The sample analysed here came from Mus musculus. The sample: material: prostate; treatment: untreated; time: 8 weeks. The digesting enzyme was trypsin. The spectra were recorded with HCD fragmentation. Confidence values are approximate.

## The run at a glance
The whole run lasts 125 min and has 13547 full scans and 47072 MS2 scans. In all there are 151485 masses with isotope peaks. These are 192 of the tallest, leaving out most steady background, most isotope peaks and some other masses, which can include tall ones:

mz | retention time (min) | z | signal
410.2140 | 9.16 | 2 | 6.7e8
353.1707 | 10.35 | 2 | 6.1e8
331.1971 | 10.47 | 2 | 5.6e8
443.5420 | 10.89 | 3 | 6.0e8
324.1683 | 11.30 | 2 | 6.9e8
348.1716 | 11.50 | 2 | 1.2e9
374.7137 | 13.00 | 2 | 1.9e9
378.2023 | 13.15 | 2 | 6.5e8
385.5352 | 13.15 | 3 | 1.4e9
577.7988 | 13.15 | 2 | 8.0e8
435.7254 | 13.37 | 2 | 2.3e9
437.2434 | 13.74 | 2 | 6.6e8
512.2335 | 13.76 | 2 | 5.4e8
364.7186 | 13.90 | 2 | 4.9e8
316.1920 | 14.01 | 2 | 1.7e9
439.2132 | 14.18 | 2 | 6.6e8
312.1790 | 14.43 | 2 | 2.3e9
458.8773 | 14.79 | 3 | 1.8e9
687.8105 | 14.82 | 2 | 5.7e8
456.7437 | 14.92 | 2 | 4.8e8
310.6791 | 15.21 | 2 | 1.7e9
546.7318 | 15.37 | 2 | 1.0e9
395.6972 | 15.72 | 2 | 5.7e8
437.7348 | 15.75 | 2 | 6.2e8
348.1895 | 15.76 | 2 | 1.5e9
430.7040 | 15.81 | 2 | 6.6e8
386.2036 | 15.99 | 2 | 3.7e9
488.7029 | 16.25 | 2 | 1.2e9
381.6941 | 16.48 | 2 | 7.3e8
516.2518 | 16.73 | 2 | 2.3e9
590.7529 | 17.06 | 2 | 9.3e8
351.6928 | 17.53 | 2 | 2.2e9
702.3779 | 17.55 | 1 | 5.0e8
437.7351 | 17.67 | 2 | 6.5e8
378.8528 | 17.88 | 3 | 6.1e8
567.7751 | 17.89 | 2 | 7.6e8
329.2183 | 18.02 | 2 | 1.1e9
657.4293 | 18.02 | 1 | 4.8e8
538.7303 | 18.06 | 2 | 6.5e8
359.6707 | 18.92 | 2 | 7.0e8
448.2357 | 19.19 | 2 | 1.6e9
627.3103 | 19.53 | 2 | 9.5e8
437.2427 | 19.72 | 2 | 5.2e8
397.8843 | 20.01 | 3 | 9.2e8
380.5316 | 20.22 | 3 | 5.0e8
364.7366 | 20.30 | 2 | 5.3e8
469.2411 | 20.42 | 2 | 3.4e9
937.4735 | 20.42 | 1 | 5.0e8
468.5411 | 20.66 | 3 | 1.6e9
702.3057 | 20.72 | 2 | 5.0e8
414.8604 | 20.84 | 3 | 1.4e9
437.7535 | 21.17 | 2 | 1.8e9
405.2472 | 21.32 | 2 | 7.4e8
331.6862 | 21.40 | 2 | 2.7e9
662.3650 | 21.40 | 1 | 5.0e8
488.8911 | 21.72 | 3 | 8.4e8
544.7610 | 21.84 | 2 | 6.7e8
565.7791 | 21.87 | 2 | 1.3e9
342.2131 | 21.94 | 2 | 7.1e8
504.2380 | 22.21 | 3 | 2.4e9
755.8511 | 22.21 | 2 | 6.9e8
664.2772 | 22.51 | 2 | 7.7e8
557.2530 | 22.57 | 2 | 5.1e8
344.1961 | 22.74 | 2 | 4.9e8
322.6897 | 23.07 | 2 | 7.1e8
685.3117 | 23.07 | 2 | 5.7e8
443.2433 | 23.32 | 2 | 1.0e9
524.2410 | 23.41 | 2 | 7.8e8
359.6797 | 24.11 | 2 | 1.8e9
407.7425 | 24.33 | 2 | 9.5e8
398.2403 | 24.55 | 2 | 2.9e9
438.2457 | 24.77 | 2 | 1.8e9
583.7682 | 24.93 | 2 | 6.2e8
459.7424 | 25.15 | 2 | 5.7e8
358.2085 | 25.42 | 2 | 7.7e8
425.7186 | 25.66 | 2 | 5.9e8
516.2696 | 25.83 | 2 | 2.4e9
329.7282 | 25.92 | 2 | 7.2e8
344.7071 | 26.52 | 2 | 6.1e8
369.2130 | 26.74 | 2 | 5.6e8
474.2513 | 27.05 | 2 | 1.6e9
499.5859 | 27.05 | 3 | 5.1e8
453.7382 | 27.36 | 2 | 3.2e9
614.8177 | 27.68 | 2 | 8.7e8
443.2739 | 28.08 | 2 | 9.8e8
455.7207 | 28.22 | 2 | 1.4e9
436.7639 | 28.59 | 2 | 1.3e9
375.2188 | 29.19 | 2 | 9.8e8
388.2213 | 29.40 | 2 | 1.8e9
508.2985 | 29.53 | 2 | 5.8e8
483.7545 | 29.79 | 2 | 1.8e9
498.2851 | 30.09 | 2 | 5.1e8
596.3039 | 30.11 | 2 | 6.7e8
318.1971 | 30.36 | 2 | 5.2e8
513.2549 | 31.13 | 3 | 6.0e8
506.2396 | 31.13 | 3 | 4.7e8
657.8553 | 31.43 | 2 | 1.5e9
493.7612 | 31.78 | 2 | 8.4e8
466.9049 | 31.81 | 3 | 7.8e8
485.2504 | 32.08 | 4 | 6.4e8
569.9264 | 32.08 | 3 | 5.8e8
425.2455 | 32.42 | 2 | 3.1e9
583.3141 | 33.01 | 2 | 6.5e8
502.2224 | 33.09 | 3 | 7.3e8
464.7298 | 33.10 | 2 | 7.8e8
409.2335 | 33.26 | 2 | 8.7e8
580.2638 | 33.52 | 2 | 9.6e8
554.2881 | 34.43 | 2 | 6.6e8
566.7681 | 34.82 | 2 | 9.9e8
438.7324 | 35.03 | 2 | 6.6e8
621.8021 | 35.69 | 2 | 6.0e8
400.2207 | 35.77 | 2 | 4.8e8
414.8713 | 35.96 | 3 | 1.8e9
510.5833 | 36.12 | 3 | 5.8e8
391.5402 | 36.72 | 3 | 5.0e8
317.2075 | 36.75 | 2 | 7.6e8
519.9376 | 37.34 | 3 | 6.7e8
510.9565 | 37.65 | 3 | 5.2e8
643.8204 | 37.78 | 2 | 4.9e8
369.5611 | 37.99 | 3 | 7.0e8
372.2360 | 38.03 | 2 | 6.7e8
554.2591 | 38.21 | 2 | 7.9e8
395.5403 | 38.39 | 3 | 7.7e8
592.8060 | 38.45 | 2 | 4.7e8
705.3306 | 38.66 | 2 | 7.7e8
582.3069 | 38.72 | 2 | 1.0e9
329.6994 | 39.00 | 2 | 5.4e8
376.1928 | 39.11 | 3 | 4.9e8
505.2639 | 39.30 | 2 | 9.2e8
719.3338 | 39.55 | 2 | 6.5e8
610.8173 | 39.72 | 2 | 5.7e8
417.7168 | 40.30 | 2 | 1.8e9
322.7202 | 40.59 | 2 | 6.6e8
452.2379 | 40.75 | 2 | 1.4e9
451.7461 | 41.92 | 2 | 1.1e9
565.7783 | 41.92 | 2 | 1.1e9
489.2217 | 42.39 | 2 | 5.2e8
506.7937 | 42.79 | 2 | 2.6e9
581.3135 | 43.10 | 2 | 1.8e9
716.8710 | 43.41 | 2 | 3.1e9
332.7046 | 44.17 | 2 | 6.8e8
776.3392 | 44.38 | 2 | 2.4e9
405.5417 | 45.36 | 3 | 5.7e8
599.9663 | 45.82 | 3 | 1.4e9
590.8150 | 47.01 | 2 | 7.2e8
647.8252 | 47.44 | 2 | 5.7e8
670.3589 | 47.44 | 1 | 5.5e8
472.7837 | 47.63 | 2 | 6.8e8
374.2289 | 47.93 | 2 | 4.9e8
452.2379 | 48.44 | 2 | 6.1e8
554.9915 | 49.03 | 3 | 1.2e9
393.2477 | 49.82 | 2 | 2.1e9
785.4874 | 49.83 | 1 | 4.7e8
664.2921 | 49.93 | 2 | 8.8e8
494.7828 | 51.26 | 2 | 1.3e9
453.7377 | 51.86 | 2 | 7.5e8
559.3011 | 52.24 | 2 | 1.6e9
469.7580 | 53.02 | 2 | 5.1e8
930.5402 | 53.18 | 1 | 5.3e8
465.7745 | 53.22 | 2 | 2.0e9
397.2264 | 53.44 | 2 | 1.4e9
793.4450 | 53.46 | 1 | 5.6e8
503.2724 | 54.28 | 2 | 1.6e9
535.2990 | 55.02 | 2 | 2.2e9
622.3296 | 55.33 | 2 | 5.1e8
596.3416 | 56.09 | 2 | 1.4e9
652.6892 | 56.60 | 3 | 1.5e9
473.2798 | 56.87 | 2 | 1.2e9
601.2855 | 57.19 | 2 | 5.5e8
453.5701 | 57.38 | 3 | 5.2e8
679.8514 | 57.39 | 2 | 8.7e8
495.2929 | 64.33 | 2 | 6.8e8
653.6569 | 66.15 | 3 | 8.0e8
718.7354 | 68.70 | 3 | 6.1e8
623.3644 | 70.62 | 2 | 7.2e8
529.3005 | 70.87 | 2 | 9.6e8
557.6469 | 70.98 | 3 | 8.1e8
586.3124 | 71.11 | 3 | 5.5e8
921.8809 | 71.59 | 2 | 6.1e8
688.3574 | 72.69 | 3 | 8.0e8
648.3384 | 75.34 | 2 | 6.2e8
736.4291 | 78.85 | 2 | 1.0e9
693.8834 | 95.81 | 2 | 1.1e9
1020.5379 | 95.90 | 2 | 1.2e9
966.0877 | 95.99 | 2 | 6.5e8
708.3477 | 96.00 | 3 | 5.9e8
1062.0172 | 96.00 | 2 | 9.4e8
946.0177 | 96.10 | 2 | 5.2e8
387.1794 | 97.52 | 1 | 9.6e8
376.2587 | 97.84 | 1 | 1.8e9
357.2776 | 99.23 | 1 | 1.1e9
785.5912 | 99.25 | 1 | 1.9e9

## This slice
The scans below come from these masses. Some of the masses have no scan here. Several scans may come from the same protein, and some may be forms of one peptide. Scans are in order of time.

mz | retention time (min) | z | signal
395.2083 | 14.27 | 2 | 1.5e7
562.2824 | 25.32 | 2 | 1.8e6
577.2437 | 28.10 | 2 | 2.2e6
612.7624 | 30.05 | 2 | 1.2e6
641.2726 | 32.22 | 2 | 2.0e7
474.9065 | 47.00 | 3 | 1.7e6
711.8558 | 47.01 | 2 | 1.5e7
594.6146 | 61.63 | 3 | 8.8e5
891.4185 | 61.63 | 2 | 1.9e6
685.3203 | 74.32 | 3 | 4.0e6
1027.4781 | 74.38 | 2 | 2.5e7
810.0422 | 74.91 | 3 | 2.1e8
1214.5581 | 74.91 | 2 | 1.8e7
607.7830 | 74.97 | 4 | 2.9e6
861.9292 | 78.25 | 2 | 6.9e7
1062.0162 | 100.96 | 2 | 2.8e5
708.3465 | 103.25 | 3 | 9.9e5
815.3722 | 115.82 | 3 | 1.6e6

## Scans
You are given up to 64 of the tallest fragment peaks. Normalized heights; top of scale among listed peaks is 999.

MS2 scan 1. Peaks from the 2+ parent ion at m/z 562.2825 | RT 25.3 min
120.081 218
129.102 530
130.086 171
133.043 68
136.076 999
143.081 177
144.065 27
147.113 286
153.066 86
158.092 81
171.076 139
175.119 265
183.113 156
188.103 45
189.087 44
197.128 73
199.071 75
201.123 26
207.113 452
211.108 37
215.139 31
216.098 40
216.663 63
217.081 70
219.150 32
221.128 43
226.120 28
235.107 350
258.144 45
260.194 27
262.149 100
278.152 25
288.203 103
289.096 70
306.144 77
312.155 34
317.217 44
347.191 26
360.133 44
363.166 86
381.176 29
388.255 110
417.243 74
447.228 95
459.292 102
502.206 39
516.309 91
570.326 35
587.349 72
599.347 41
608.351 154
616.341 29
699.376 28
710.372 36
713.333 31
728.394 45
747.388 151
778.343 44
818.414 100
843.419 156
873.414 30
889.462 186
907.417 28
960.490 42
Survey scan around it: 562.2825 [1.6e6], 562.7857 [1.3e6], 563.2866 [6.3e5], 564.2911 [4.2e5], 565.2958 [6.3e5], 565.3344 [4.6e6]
Match: YAAAC[Carbamidomethyl]QAAGIK
Confidence: secure
Other candidates: none
Fragment annotation:
129.102  y1-H2O
130.086  y1-NH3
133.043  imm C(cam)
136.076  imm Y
143.081  int(AA)
147.113  y1
207.113  a2
235.107  b2
260.194  y2
278.152  a3
289.096  int(C[Carbamidomethyl]Q)
306.144  b3
317.217  y3
360.133  int(AC[Carbamidomethyl]Q)
388.255  y4
459.292  y5
570.326  y6-NH3
587.349  y6
747.388  y7
818.414  y8
889.462  y9
960.490  y10

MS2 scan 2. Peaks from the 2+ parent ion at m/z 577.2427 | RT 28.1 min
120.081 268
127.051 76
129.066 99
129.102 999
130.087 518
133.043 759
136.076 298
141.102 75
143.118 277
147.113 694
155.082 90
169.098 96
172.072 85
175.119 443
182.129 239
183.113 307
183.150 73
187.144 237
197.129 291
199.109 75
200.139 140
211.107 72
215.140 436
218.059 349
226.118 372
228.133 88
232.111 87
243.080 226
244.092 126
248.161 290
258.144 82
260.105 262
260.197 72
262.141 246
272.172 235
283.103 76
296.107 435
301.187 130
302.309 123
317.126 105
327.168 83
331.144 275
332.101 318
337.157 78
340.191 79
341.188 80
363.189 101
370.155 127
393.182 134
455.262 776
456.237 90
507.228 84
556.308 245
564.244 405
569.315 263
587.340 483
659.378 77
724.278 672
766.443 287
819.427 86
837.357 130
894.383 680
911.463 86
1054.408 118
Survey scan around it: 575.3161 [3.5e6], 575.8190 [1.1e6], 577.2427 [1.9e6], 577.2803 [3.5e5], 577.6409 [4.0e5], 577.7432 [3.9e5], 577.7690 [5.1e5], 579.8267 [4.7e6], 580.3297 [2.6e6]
Match: VC[Carbamidomethyl]GLC[Carbamidomethyl]GNMDK
Confidence: secure
Other candidates: none
Fragment annotation:
129.102  y1-H2O
130.087  y1-NH3
133.043  imm C(cam)
147.113  y1
232.111  a2
260.105  b2
262.141  y2
317.126  b3
331.144  int(C[Carbamidomethyl]GL)
332.101  int(C[Carbamidomethyl]GN)
393.182  y3
507.228  y4
564.244  y5
724.278  y6
837.357  y7
894.383  y8
1054.408  y9

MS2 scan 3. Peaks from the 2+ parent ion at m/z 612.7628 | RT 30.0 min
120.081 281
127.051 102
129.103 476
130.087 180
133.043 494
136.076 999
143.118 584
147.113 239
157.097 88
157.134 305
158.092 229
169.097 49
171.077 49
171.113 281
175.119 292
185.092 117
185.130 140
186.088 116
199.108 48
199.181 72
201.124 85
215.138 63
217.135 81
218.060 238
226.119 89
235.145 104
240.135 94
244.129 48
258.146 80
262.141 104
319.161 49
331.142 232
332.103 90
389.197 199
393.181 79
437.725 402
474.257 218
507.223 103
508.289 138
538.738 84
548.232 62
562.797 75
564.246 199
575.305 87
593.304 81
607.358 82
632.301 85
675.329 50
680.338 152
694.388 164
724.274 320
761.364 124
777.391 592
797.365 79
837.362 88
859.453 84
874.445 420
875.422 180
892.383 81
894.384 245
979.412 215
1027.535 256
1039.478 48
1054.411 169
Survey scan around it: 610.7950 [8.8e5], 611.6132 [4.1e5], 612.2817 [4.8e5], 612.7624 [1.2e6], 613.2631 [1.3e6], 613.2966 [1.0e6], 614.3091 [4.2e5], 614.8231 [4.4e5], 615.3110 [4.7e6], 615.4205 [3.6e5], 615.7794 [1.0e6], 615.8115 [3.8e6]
Compared with scan 2, the neutral mass is about 71.04 Da heavier. Recurring here: that scan's y2, y3, y4, y5, y6, y7, y8 and y9. Moved by the same mass: scan 2's b2 to 331.142 (b3 here).
Match: AVC[Carbamidomethyl]GLC[Carbamidomethyl]GNMDK
Confidence: secure
Other candidates: none
Fragment annotation:
129.103  y1-H2O
130.087  y1-NH3
133.043  imm C(cam)
143.118  a2
147.113  y1
171.113  b2
244.129  y2-H2O
262.141  y2
331.142  b3
332.103  int(C[Carbamidomethyl]GN)
393.181  y3
507.223  y4
564.246  y5
724.274  y6
837.362  y7
894.384  y8
1054.411  y9

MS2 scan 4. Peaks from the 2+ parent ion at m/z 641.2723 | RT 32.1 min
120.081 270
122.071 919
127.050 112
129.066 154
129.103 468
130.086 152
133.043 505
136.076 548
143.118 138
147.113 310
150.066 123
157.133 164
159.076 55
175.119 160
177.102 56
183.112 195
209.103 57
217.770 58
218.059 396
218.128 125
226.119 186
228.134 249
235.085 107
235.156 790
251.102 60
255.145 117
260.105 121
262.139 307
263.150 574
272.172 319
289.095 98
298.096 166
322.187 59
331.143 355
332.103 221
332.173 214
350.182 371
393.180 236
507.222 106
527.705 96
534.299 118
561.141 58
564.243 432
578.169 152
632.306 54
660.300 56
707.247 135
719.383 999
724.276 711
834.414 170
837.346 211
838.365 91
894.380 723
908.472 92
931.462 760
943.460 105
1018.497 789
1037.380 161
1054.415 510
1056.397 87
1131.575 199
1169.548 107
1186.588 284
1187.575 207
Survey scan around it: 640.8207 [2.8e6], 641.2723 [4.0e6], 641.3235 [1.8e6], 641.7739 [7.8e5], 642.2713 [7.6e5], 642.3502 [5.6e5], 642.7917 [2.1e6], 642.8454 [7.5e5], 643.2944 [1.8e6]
Relative to scan 3, the neutral mass is about 57.02 Da heavier. Shared peaks include that scan's y1, y2, y3, y4, y5, y6, y8 and y9. Shifted by that mass: scan 3's b2 to 228.134 (b3 here).
Match: GAVC[Carbamidomethyl]GLC[Carbamidomethyl]GNMDK
Confidence: secure
Other candidates: none
Fragment annotation:
129.066  b2
129.103  y1-H2O
130.086  y1-NH3
133.043  imm C(cam)
147.113  y1
228.134  b3
262.139  y2
331.143  int(AVC[Carbamidomethyl])
332.103  int(C[Carbamidomethyl]GN)
393.180  y3
507.222  y4
527.705  y9^2
564.243  y5
707.247  y6-NH3
724.276  y6
894.380  y8
1037.380  y9-NH3
1054.415  y9

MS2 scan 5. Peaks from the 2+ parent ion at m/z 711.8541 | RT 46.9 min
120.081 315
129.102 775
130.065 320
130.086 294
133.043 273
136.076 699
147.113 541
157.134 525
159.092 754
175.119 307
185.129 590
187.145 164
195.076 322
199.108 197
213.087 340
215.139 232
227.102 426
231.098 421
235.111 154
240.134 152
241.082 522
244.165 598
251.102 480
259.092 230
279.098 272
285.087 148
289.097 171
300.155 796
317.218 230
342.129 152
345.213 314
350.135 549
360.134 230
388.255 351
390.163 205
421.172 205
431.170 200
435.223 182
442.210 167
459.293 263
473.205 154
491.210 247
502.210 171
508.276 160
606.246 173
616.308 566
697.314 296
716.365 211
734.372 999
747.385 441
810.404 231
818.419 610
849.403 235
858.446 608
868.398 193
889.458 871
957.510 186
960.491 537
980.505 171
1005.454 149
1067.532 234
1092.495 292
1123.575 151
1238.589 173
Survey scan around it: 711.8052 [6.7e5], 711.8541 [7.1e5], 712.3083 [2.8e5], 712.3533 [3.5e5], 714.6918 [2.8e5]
Compared with scan 1, the neutral mass is about 299.14 Da heavier. Recurring here: that scan's y1, y3, y4, y5, y7, y8, y9 and y10.
Match: LADYAAAC[Carbamidomethyl]QAAGIK
Confidence: secure
Other candidates: none
Fragment annotation:
129.102  y1-H2O
130.086  y1-NH3
133.043  imm C(cam)
136.076  imm Y
147.113  y1
157.134  a2
185.129  b2
300.155  b3
317.218  y3
350.135  int(ADY)
360.134  int(AC[Carbamidomethyl]Q)
388.255  y4
421.172  int(ADYA)
431.170  int(AAC[Carbamidomethyl]Q)
459.293  y5
747.385  y7
818.419  y8
889.458  y9
960.491  y10
1238.589  y12

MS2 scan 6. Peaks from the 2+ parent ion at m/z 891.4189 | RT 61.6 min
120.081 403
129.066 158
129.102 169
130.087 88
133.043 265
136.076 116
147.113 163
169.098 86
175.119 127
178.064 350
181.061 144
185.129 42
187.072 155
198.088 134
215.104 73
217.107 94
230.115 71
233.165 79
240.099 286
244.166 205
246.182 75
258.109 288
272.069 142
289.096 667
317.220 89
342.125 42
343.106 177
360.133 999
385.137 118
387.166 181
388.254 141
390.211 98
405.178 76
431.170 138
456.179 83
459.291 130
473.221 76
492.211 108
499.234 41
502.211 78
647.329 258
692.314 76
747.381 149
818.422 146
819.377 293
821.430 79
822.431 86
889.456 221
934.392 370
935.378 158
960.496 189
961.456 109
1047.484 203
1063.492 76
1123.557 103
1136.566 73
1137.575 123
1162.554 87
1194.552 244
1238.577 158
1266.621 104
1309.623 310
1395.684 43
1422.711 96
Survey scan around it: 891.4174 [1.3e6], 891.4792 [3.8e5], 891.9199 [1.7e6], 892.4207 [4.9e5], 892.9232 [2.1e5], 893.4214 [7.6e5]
Against scan 5, this peptide measures about 359.13 Da heavier. The peaks in common include scan 5's y3, y4, y5, y7, y8, y9, y10 and y12.
Match: C[Carbamidomethyl]QALADYAAAC[Carbamidomethyl]QAAGIK
Confidence: secure
Other candidates: none
Fragment annotation:
129.066  int(AG)
129.102  y1-H2O
130.087  y1-NH3
133.043  a1
136.076  imm Y
147.113  y1
185.129  int(AL)
187.072  int(AD)
272.069  b2-NH3
289.096  b2
317.220  y3
342.125  b3-H2O
343.106  b3-NH3
360.133  b3
388.254  y4
431.170  int(AAC[Carbamidomethyl]Q)
459.291  y5
473.221  b4
747.381  y7
818.422  y8
889.456  y9
960.496  y10
1123.557  y11
1238.577  y12
1309.623  y13
1422.711  y14

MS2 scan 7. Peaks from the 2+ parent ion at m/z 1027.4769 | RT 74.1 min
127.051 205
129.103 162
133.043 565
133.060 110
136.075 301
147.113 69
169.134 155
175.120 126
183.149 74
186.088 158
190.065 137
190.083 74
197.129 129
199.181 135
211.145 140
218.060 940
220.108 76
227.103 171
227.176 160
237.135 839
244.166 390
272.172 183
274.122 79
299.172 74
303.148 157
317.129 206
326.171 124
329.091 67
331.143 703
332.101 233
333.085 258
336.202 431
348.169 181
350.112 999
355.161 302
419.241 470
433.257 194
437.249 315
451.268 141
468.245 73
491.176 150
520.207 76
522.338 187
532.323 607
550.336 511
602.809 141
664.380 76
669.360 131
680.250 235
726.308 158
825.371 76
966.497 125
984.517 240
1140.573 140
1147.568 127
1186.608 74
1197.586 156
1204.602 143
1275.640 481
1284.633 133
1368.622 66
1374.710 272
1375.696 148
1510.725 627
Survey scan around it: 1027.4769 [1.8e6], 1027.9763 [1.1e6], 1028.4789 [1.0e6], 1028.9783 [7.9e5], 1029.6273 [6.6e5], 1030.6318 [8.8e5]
Match: VHVTLPSSYYGAVC[Carbamidomethyl]GLC[Carbamidomethyl]GN
Confidence: secure
Other candidates: none
Fragment annotation:
133.043  imm C(cam)
133.060  y1
136.075  imm Y
183.149  int(LP-CO)
190.065  int(C[Carbamidomethyl]G-CO)
190.083  y2
211.145  int(LP)
218.060  int(C[Carbamidomethyl]G)
237.135  b2
274.122  int(LC[Carbamidomethyl])
317.129  int(VC[Carbamidomethyl]G)
331.143  int(AVC[Carbamidomethyl])
332.101  y3-H2O
333.085  y3-NH3
336.202  b3
350.112  y3
419.241  b4-H2O
437.249  b4
451.268  int(HVTL)
491.176  int(C[Carbamidomethyl]GLC[Carbamidomethyl])
522.338  a5
532.323  b5-H2O
550.336  b5
602.809  b11^2
680.250  y6
966.497  b9-H2O
984.517  b9
1147.568  b10
1186.608  b11-H2O
1204.602  b11
1275.640  b12
1374.710  b13

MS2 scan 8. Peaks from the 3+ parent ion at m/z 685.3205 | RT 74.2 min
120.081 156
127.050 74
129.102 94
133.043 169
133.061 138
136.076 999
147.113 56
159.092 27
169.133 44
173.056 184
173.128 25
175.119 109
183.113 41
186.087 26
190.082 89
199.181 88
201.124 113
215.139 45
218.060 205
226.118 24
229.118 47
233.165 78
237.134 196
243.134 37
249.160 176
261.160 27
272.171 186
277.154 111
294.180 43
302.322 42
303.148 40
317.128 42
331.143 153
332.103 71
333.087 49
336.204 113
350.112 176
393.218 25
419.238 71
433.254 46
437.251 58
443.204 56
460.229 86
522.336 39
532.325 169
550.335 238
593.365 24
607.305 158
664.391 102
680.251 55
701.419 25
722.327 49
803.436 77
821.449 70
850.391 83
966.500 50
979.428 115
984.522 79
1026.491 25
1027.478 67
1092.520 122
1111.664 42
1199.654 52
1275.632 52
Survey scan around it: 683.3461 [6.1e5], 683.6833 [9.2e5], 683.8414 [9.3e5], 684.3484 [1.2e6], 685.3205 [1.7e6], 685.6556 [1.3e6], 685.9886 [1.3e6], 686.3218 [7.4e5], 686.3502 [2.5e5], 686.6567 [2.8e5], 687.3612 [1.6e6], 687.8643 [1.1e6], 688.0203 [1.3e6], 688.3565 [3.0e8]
The same neutral mass as scan 7, at another charge and at about the same time. Recurring here: scan 7's b4, b5, b9, b12, y1, y2, y3 and y6.
Match: VHVTLPSSYYGAVC[Carbamidomethyl]GLC[Carbamidomethyl]GN
Confidence: secure
Other candidates: none
Fragment annotation:
133.043  imm C(cam)
133.061  y1
136.076  imm Y
173.056  y2-NH3
173.128  int(VT-CO)
183.113  int(VT-H2O)
190.082  y2
201.124  int(VT)
215.139  int(TL)
218.060  int(C[Carbamidomethyl]G)
237.134  b2
317.128  int(VC[Carbamidomethyl]G)
331.143  int(AVC[Carbamidomethyl])
332.103  y3-H2O
333.087  y3-NH3
336.204  b3
350.112  y3
419.238  b4-H2O
437.251  b4
532.325  b5-H2O
550.335  b5
680.251  y6
803.436  b8-H2O
821.449  b8
966.500  b9-H2O
984.522  b9
1027.478  p^2
1275.632  b12

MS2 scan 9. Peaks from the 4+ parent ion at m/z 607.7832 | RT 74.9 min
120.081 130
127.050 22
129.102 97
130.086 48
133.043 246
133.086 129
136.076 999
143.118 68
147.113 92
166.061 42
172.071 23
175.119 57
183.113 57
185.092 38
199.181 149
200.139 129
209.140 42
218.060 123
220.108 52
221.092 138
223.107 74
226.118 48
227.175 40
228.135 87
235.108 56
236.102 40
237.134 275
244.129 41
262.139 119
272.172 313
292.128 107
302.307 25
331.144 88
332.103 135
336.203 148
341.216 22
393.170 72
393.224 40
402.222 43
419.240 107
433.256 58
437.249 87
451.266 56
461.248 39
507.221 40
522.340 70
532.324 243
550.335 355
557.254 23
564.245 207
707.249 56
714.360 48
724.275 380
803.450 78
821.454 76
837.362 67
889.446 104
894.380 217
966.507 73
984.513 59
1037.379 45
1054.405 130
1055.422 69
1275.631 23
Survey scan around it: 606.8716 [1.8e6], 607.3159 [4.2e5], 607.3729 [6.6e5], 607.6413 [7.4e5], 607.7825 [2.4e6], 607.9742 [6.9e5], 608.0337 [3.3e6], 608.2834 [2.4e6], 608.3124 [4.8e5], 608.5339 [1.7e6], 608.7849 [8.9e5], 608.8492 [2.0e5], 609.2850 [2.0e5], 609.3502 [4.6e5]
Against scan 8, the neutral mass is about 374.16 Da heavier. Recurring here: scan 8's b2, b3, b4, b5, b8, b9 and b12. Shifted by that mass: that scan's y1 to 507.221 (y4 here), y2 to 564.245 (y5 here), y3 to 724.275 (y6 here), y6 to 1054.405 (y9 here).
Match: VHVTLPSSYYGAVC[Carbamidomethyl]GLC[Carbamidomethyl]GNMDK
Confidence: secure
Other candidates: none
Fragment annotation:
129.102  y1-H2O
130.086  y1-NH3
133.043  imm C(cam)
136.076  imm Y
147.113  y1
172.071  int(GN)
185.092  int(PS)
209.140  a2
218.060  int(C[Carbamidomethyl]G)
221.092  int(YG)
228.135  int(GAV)
237.134  b2
244.129  y2-H2O
262.139  y2
292.128  int(YGA)
331.144  int(AVC[Carbamidomethyl])
332.103  int(C[Carbamidomethyl]GN)
336.203  b3
402.222  b8-H2O^2
419.240  b4-H2O
437.249  b4
451.266  int(HVTL)
507.221  y4
522.340  a5
532.324  b5-H2O
550.335  b5
564.245  y5
707.249  y6-NH3
724.275  y6
803.450  b8-H2O
821.454  b8
837.362  y7
894.380  y8
966.507  b9-H2O
984.513  b9
1037.379  y9-NH3
1054.405  y9
1275.631  b12

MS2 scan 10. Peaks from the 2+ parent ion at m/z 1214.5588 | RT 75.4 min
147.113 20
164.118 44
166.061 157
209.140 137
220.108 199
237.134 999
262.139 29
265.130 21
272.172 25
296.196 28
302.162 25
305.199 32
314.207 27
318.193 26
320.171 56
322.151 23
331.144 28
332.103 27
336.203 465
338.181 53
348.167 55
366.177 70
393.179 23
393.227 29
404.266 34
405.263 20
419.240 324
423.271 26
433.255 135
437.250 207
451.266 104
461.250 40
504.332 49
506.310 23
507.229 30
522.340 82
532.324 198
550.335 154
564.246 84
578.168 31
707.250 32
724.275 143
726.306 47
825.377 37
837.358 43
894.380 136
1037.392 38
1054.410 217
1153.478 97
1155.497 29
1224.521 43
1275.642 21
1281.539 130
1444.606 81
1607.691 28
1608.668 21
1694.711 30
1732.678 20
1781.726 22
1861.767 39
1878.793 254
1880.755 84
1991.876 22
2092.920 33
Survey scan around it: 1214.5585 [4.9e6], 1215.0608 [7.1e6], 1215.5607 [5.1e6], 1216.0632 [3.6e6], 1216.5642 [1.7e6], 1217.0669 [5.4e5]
The same neutral mass as scan 9, at another charge and at about the same time. Recurring here: scan 9's y1, y2, y4, y5, y6, y7, y8 and y9.
Match: VHVTLPSSYYGAVC[Carbamidomethyl]GLC[Carbamidomethyl]GNMDK
Confidence: secure
Other candidates: none
Fragment annotation:
147.113  y1
209.140  a2
237.134  b2
262.139  y2
296.196  int(VTL-H2O)
314.207  int(VTL)
318.193  b3-H2O
320.171  int(HVT-H2O)
331.144  int(AVC[Carbamidomethyl])
332.103  int(C[Carbamidomethyl]GN)
336.203  b3
338.181  int(HVT)
393.179  y3
419.240  b4-H2O
437.250  b4
451.266  int(HVTL)
507.229  y4
522.340  a5
532.324  b5-H2O
550.335  b5
564.246  y5
707.250  y6-NH3
724.275  y6
837.358  y7
894.380  y8
1037.392  y9-NH3
1054.410  y9
1153.478  y10
1224.521  y11
1275.642  b12
1281.539  y12
1444.606  y13
1694.711  y15
1781.726  y16
1861.767  y17-NH3
1878.793  y17
1991.876  y18
2092.920  y19

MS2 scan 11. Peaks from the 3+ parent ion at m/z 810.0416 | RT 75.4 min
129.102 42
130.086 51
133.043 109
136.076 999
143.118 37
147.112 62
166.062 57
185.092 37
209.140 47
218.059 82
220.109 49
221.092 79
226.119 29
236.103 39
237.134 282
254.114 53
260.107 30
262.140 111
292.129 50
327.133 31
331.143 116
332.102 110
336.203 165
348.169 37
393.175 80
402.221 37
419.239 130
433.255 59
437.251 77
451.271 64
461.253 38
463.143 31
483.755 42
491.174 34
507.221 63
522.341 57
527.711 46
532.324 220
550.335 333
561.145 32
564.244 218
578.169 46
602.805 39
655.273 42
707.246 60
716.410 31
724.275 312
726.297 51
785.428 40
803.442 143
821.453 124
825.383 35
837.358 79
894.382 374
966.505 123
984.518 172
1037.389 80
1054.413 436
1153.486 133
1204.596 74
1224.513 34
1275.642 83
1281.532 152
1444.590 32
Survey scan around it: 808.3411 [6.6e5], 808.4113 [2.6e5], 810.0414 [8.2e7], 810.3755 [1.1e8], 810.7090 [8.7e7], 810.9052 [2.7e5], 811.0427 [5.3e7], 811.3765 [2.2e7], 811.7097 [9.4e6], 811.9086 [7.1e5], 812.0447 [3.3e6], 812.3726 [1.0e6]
Same neutral mass as scan 10, in a different charge state and at about the same time. Shared peaks include scan 10's y6, y7, y8, y9, y10, y11, y12 and y13.
Match: VHVTLPSSYYGAVC[Carbamidomethyl]GLC[Carbamidomethyl]GNMDK
Confidence: secure
Other candidates: none
Fragment annotation:
129.102  y1-H2O
130.086  y1-NH3
133.043  imm C(cam)
136.076  imm Y
147.112  y1
185.092  int(PS)
209.140  a2
218.059  int(C[Carbamidomethyl]G)
221.092  int(YG)
237.134  b2
254.114  y4^2
260.107  int(VC[Carbamidomethyl])
262.140  y2
292.129  int(YGA)
327.133  int(YY)
331.143  int(AVC[Carbamidomethyl])
332.102  int(C[Carbamidomethyl]GN)
336.203  b3
393.175  y3
402.221  b8-H2O^2
419.239  b4-H2O
437.251  b4
463.143  int(C[Carbamidomethyl]GNM)
483.755  b9-H2O^2
491.174  int(C[Carbamidomethyl]GLC[Carbamidomethyl])
507.221  y4
522.341  a5
527.711  y9^2
532.324  b5-H2O
550.335  b5
564.244  y5
602.805  b11^2
655.273  int(PSSYYG)
707.246  y6-NH3
716.410  b7-H2O
724.275  y6
803.442  b8-H2O
821.453  b8
837.358  y7
894.382  y8
966.505  b9-H2O
984.518  b9
1037.389  y9-NH3
1054.413  y9
1153.486  y10
1204.596  b11
1224.513  y11
1275.642  b12
1281.532  y12
1444.590  y13

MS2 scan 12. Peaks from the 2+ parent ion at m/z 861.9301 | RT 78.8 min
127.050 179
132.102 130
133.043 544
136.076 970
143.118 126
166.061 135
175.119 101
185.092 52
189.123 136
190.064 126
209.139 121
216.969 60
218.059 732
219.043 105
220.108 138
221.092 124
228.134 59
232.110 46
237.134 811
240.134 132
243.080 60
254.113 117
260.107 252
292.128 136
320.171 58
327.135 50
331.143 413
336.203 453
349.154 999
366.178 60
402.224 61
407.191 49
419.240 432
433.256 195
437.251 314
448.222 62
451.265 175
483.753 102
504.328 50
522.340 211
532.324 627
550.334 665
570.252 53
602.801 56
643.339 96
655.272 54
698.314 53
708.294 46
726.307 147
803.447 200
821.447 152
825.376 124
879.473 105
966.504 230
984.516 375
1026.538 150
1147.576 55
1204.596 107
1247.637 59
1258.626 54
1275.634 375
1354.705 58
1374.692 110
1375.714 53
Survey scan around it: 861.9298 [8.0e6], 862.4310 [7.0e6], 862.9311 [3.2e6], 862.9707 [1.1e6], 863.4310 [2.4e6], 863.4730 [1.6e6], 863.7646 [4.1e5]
Relative to scan 7, this peptide measures about 331.09 Da lighter. Shared peaks include scan 7's b4, b5, b9, b10, b11, b11^2, b12 and b13. Moved by the same mass: scan 7's y6 to 349.154 (y3 here).
Match: VHVTLPSSYYGAVC[Carbamidomethyl]GL
Confidence: secure
Other candidates: none
Fragment annotation:
132.102  y1
133.043  imm C(cam)
136.076  imm Y
185.092  int(PS)
189.123  y2
190.064  int(C[Carbamidomethyl]G-CO)
209.139  a2
218.059  int(C[Carbamidomethyl]G)
221.092  int(YG)
228.134  int(GAV)
232.110  int(VC[Carbamidomethyl]-CO)
237.134  b2
260.107  int(VC[Carbamidomethyl])
292.128  int(YGA)
327.135  int(YY)
331.143  y3-H2O
336.203  b3
349.154  y3
402.224  b8-H2O^2
419.240  b4-H2O
437.251  b4
448.222  y4
451.265  int(HVTL)
483.753  b9-H2O^2
522.340  a5
532.324  b5-H2O
550.334  b5
602.801  b11^2
655.272  int(PSSYYG)
803.447  b8-H2O
821.447  b8
966.504  b9-H2O
984.516  b9
1147.576  b10
1204.596  b11
1247.637  a12
1275.634  b12
1374.692  b13

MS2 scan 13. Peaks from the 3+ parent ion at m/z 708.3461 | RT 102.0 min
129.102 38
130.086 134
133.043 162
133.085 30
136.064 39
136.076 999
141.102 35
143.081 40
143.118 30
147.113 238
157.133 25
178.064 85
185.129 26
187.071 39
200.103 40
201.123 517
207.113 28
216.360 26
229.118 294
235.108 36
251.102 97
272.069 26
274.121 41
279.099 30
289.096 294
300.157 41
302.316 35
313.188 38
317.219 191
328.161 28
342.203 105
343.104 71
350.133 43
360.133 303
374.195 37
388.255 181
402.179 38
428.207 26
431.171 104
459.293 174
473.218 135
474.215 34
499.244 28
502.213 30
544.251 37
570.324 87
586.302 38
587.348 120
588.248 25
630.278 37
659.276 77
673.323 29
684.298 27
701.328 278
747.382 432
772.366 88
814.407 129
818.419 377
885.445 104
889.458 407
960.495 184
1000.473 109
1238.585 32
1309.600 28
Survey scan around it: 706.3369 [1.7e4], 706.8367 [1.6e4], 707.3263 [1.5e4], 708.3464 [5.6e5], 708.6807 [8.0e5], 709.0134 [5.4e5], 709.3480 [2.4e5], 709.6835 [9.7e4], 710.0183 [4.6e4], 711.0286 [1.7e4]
Compared with scan 6, the neutral mass is about 341.19 Da heavier. Shared peaks include that scan's y3, y4, y5, y7, y8, y9, y10 and y12. Moved by the same mass: scan 6's b3 to 701.328 (b6 here), b4 to 814.407 (b7 here).
Match: DILC[Carbamidomethyl]QALADYAAAC[Carbamidomethyl]QAAGIK
Confidence: secure
Other candidates: none
Fragment annotation:
129.102  y1-H2O
130.086  y1-NH3
133.043  imm C(cam)
136.076  imm Y
143.081  int(AA)
147.113  y1
157.133  int(AL-CO)
185.129  int(AL)
187.071  int(AD)
200.103  int(QA)
201.123  a2
207.113  int(YA-CO)
229.118  b2
235.108  int(YA)
251.102  int(DY-CO)
274.121  int(LC[Carbamidomethyl])
279.099  int(DY)
289.096  int(C[Carbamidomethyl]Q)
300.157  int(LAD)
313.188  int(QAL)
317.219  y3
328.161  int(QAAG)
342.203  b3
350.133  int(ADY)
360.133  int(C[Carbamidomethyl]QA)
374.195  y7^2
388.255  y4
402.179  int(LC[Carbamidomethyl]Q)
431.171  int(AAC[Carbamidomethyl]Q)
459.293  y5
473.218  int(LC[Carbamidomethyl]QA)
570.324  y6-NH3
587.348  y6
684.298  b6-NH3
701.328  b6
747.382  y7
814.407  b7
818.419  y8
885.445  b8
889.458  y9
960.495  y10
1000.473  b9
1238.585  y12

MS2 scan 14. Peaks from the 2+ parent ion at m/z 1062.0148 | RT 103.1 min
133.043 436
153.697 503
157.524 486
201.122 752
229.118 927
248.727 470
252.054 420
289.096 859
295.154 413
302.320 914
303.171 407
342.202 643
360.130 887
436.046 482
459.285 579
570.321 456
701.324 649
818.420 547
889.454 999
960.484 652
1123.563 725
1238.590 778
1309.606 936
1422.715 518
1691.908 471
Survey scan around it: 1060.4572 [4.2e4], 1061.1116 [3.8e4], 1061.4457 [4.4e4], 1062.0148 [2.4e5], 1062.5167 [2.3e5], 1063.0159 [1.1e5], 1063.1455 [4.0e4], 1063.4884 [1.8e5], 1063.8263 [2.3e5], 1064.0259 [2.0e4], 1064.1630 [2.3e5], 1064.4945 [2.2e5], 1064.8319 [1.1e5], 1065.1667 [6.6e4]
Same neutral mass as scan 13, in a different charge state. Shared peaks include that scan's b2, b3, b6, y5, y8, y9, y10 and y12.
Match: DILC[Carbamidomethyl]QALADYAAAC[Carbamidomethyl]QAAGIK
Confidence: secure
Other candidates: none
Fragment annotation:
133.043  imm C(cam)
201.122  a2
229.118  b2
289.096  int(C[Carbamidomethyl]Q)
342.202  b3
360.130  int(C[Carbamidomethyl]QA)
459.285  y5
570.321  y6-NH3
701.324  b6
818.420  y8
889.454  y9
960.484  y10
1123.563  y11
1238.590  y12
1309.606  y13
1422.715  y14

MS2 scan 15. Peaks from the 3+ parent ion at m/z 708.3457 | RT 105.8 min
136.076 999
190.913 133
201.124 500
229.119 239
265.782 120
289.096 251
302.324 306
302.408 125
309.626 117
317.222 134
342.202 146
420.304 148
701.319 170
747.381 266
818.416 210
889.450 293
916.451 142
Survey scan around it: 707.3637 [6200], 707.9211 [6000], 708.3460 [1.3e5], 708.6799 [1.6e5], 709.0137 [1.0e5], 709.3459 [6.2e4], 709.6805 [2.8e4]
Same neutral mass as scan 14, at another charge, but 3 min later. Recurring here: scan 14's b2, b3, b6, y8 and y9.
Match: DILC[Carbamidomethyl]QALADYAAAC[Carbamidomethyl]QAAGIK
Confidence: probable
Other candidates: none
Fragment annotation:
136.076  imm Y
201.124  a2
229.119  b2
289.096  int(C[Carbamidomethyl]Q)
317.222  y3
342.202  b3
701.319  b6
747.381  y7
818.416  y8
889.450  y9

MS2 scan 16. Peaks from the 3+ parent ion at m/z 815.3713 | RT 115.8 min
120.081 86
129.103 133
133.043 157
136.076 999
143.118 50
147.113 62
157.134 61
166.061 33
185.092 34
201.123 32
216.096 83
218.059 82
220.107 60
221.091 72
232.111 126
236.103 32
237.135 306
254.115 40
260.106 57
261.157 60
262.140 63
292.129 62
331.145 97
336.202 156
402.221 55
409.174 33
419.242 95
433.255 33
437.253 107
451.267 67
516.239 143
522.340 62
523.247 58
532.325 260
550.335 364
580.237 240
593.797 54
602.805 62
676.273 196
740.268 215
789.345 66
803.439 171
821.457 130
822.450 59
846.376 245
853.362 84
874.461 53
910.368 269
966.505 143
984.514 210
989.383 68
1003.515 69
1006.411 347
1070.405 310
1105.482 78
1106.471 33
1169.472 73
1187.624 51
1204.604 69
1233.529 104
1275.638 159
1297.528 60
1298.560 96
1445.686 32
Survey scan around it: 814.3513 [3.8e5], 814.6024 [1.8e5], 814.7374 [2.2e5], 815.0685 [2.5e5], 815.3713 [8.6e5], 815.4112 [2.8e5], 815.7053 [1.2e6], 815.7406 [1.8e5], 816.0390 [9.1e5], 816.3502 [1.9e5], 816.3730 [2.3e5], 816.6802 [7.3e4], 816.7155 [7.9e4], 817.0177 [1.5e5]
Against scan 9, this peptide measures about 15.99 Da heavier. The peaks in common include scan 9's b3, b4, b5, b8, b9, b12, y1 and y2. Shifted by that mass: that scan's y5 to 580.237, y6 to 740.268, y7 to 853.362, y8 to 910.368, y9 to 1070.405.
Match: VHVTLPSSYYGAVC[Carbamidomethyl]GLC[Carbamidomethyl]GNM[Oxidation]DK
Confidence: secure
Other candidates: none
Fragment annotation:
129.103  y1-H2O
133.043  imm C(cam)
136.076  imm Y
147.113  y1
185.092  int(PS)
201.123  int(VT)
218.059  int(C[Carbamidomethyl]G)
221.091  int(YG)
232.111  int(VC[Carbamidomethyl]-CO)
237.135  b2
260.106  int(VC[Carbamidomethyl])
262.140  y2
292.129  int(YGA)
331.145  int(AVC[Carbamidomethyl])
336.202  b3
402.221  b8-H2O^2
409.174  y3
419.242  b4-H2O
437.253  b4
451.267  int(HVTL)
516.239  y5-CH4SO
522.340  a5
532.325  b5-H2O
550.335  b5
580.237  y5
593.797  b11-H2O^2
602.805  b11^2
676.273  y6-CH4SO
740.268  y6
803.439  b8-H2O
821.457  b8
846.376  y8-CH4SO
853.362  y7
910.368  y8
966.505  b9-H2O
984.514  b9
1006.411  y9-CH4SO
1070.405  y9
1105.482  y10-CH4SO
1169.472  y10
1204.604  b11
1233.529  y12-CH4SO
1275.638  b12
1297.528  y12

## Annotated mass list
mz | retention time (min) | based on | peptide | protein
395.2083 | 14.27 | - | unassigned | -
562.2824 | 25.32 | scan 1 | YAAAC[Carbamidomethyl]QAAGIK | Fcgbpl1
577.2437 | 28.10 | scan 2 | VC[Carbamidomethyl]GLC[Carbamidomethyl]GNMDK | Fcgbpl1
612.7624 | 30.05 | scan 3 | AVC[Carbamidomethyl]GLC[Carbamidomethyl]GNMDK | Fcgbpl1
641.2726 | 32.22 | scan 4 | GAVC[Carbamidomethyl]GLC[Carbamidomethyl]GNMDK | Fcgbpl1
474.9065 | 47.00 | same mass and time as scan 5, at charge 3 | LADYAAAC[Carbamidomethyl]QAAGIK | Fcgbpl1
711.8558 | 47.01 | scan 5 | LADYAAAC[Carbamidomethyl]QAAGIK | Fcgbpl1
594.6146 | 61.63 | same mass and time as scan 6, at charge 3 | C[Carbamidomethyl]QALADYAAAC[Carbamidomethyl]QAAGIK | Fcgbpl1
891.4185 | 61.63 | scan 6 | C[Carbamidomethyl]QALADYAAAC[Carbamidomethyl]QAAGIK | Fcgbpl1
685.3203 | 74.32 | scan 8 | VHVTLPSSYYGAVC[Carbamidomethyl]GLC[Carbamidomethyl]GN | Fcgbpl1
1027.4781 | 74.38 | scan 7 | VHVTLPSSYYGAVC[Carbamidomethyl]GLC[Carbamidomethyl]GN | Fcgbpl1
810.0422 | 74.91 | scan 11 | VHVTLPSSYYGAVC[Carbamidomethyl]GLC[Carbamidomethyl]GNMDK | Fcgbpl1
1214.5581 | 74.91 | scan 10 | VHVTLPSSYYGAVC[Carbamidomethyl]GLC[Carbamidomethyl]GNMDK | Fcgbpl1
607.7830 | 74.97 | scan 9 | VHVTLPSSYYGAVC[Carbamidomethyl]GLC[Carbamidomethyl]GNMDK | Fcgbpl1
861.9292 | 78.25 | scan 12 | VHVTLPSSYYGAVC[Carbamidomethyl]GL | Fcgbpl1
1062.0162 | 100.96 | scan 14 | DILC[Carbamidomethyl]QALADYAAAC[Carbamidomethyl]QAAGIK | Fcgbpl1
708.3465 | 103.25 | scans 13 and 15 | DILC[Carbamidomethyl]QALADYAAAC[Carbamidomethyl]QAAGIK | Fcgbpl1
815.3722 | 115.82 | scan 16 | VHVTLPSSYYGAVC[Carbamidomethyl]GLC[Carbamidomethyl]GNM[Oxidation]DK | Fcgbpl1

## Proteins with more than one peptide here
- Scans 1, 2, 3, 4, 5, 6, 7, 8, 9, 10, 11, 12, 13, 14, 15 and 16: 10 peptides of Mucin-2 (Fcgbpl1, E9PVG8). These scans cover residues 1378-1399 and 1496-1515 of its 2581 residues.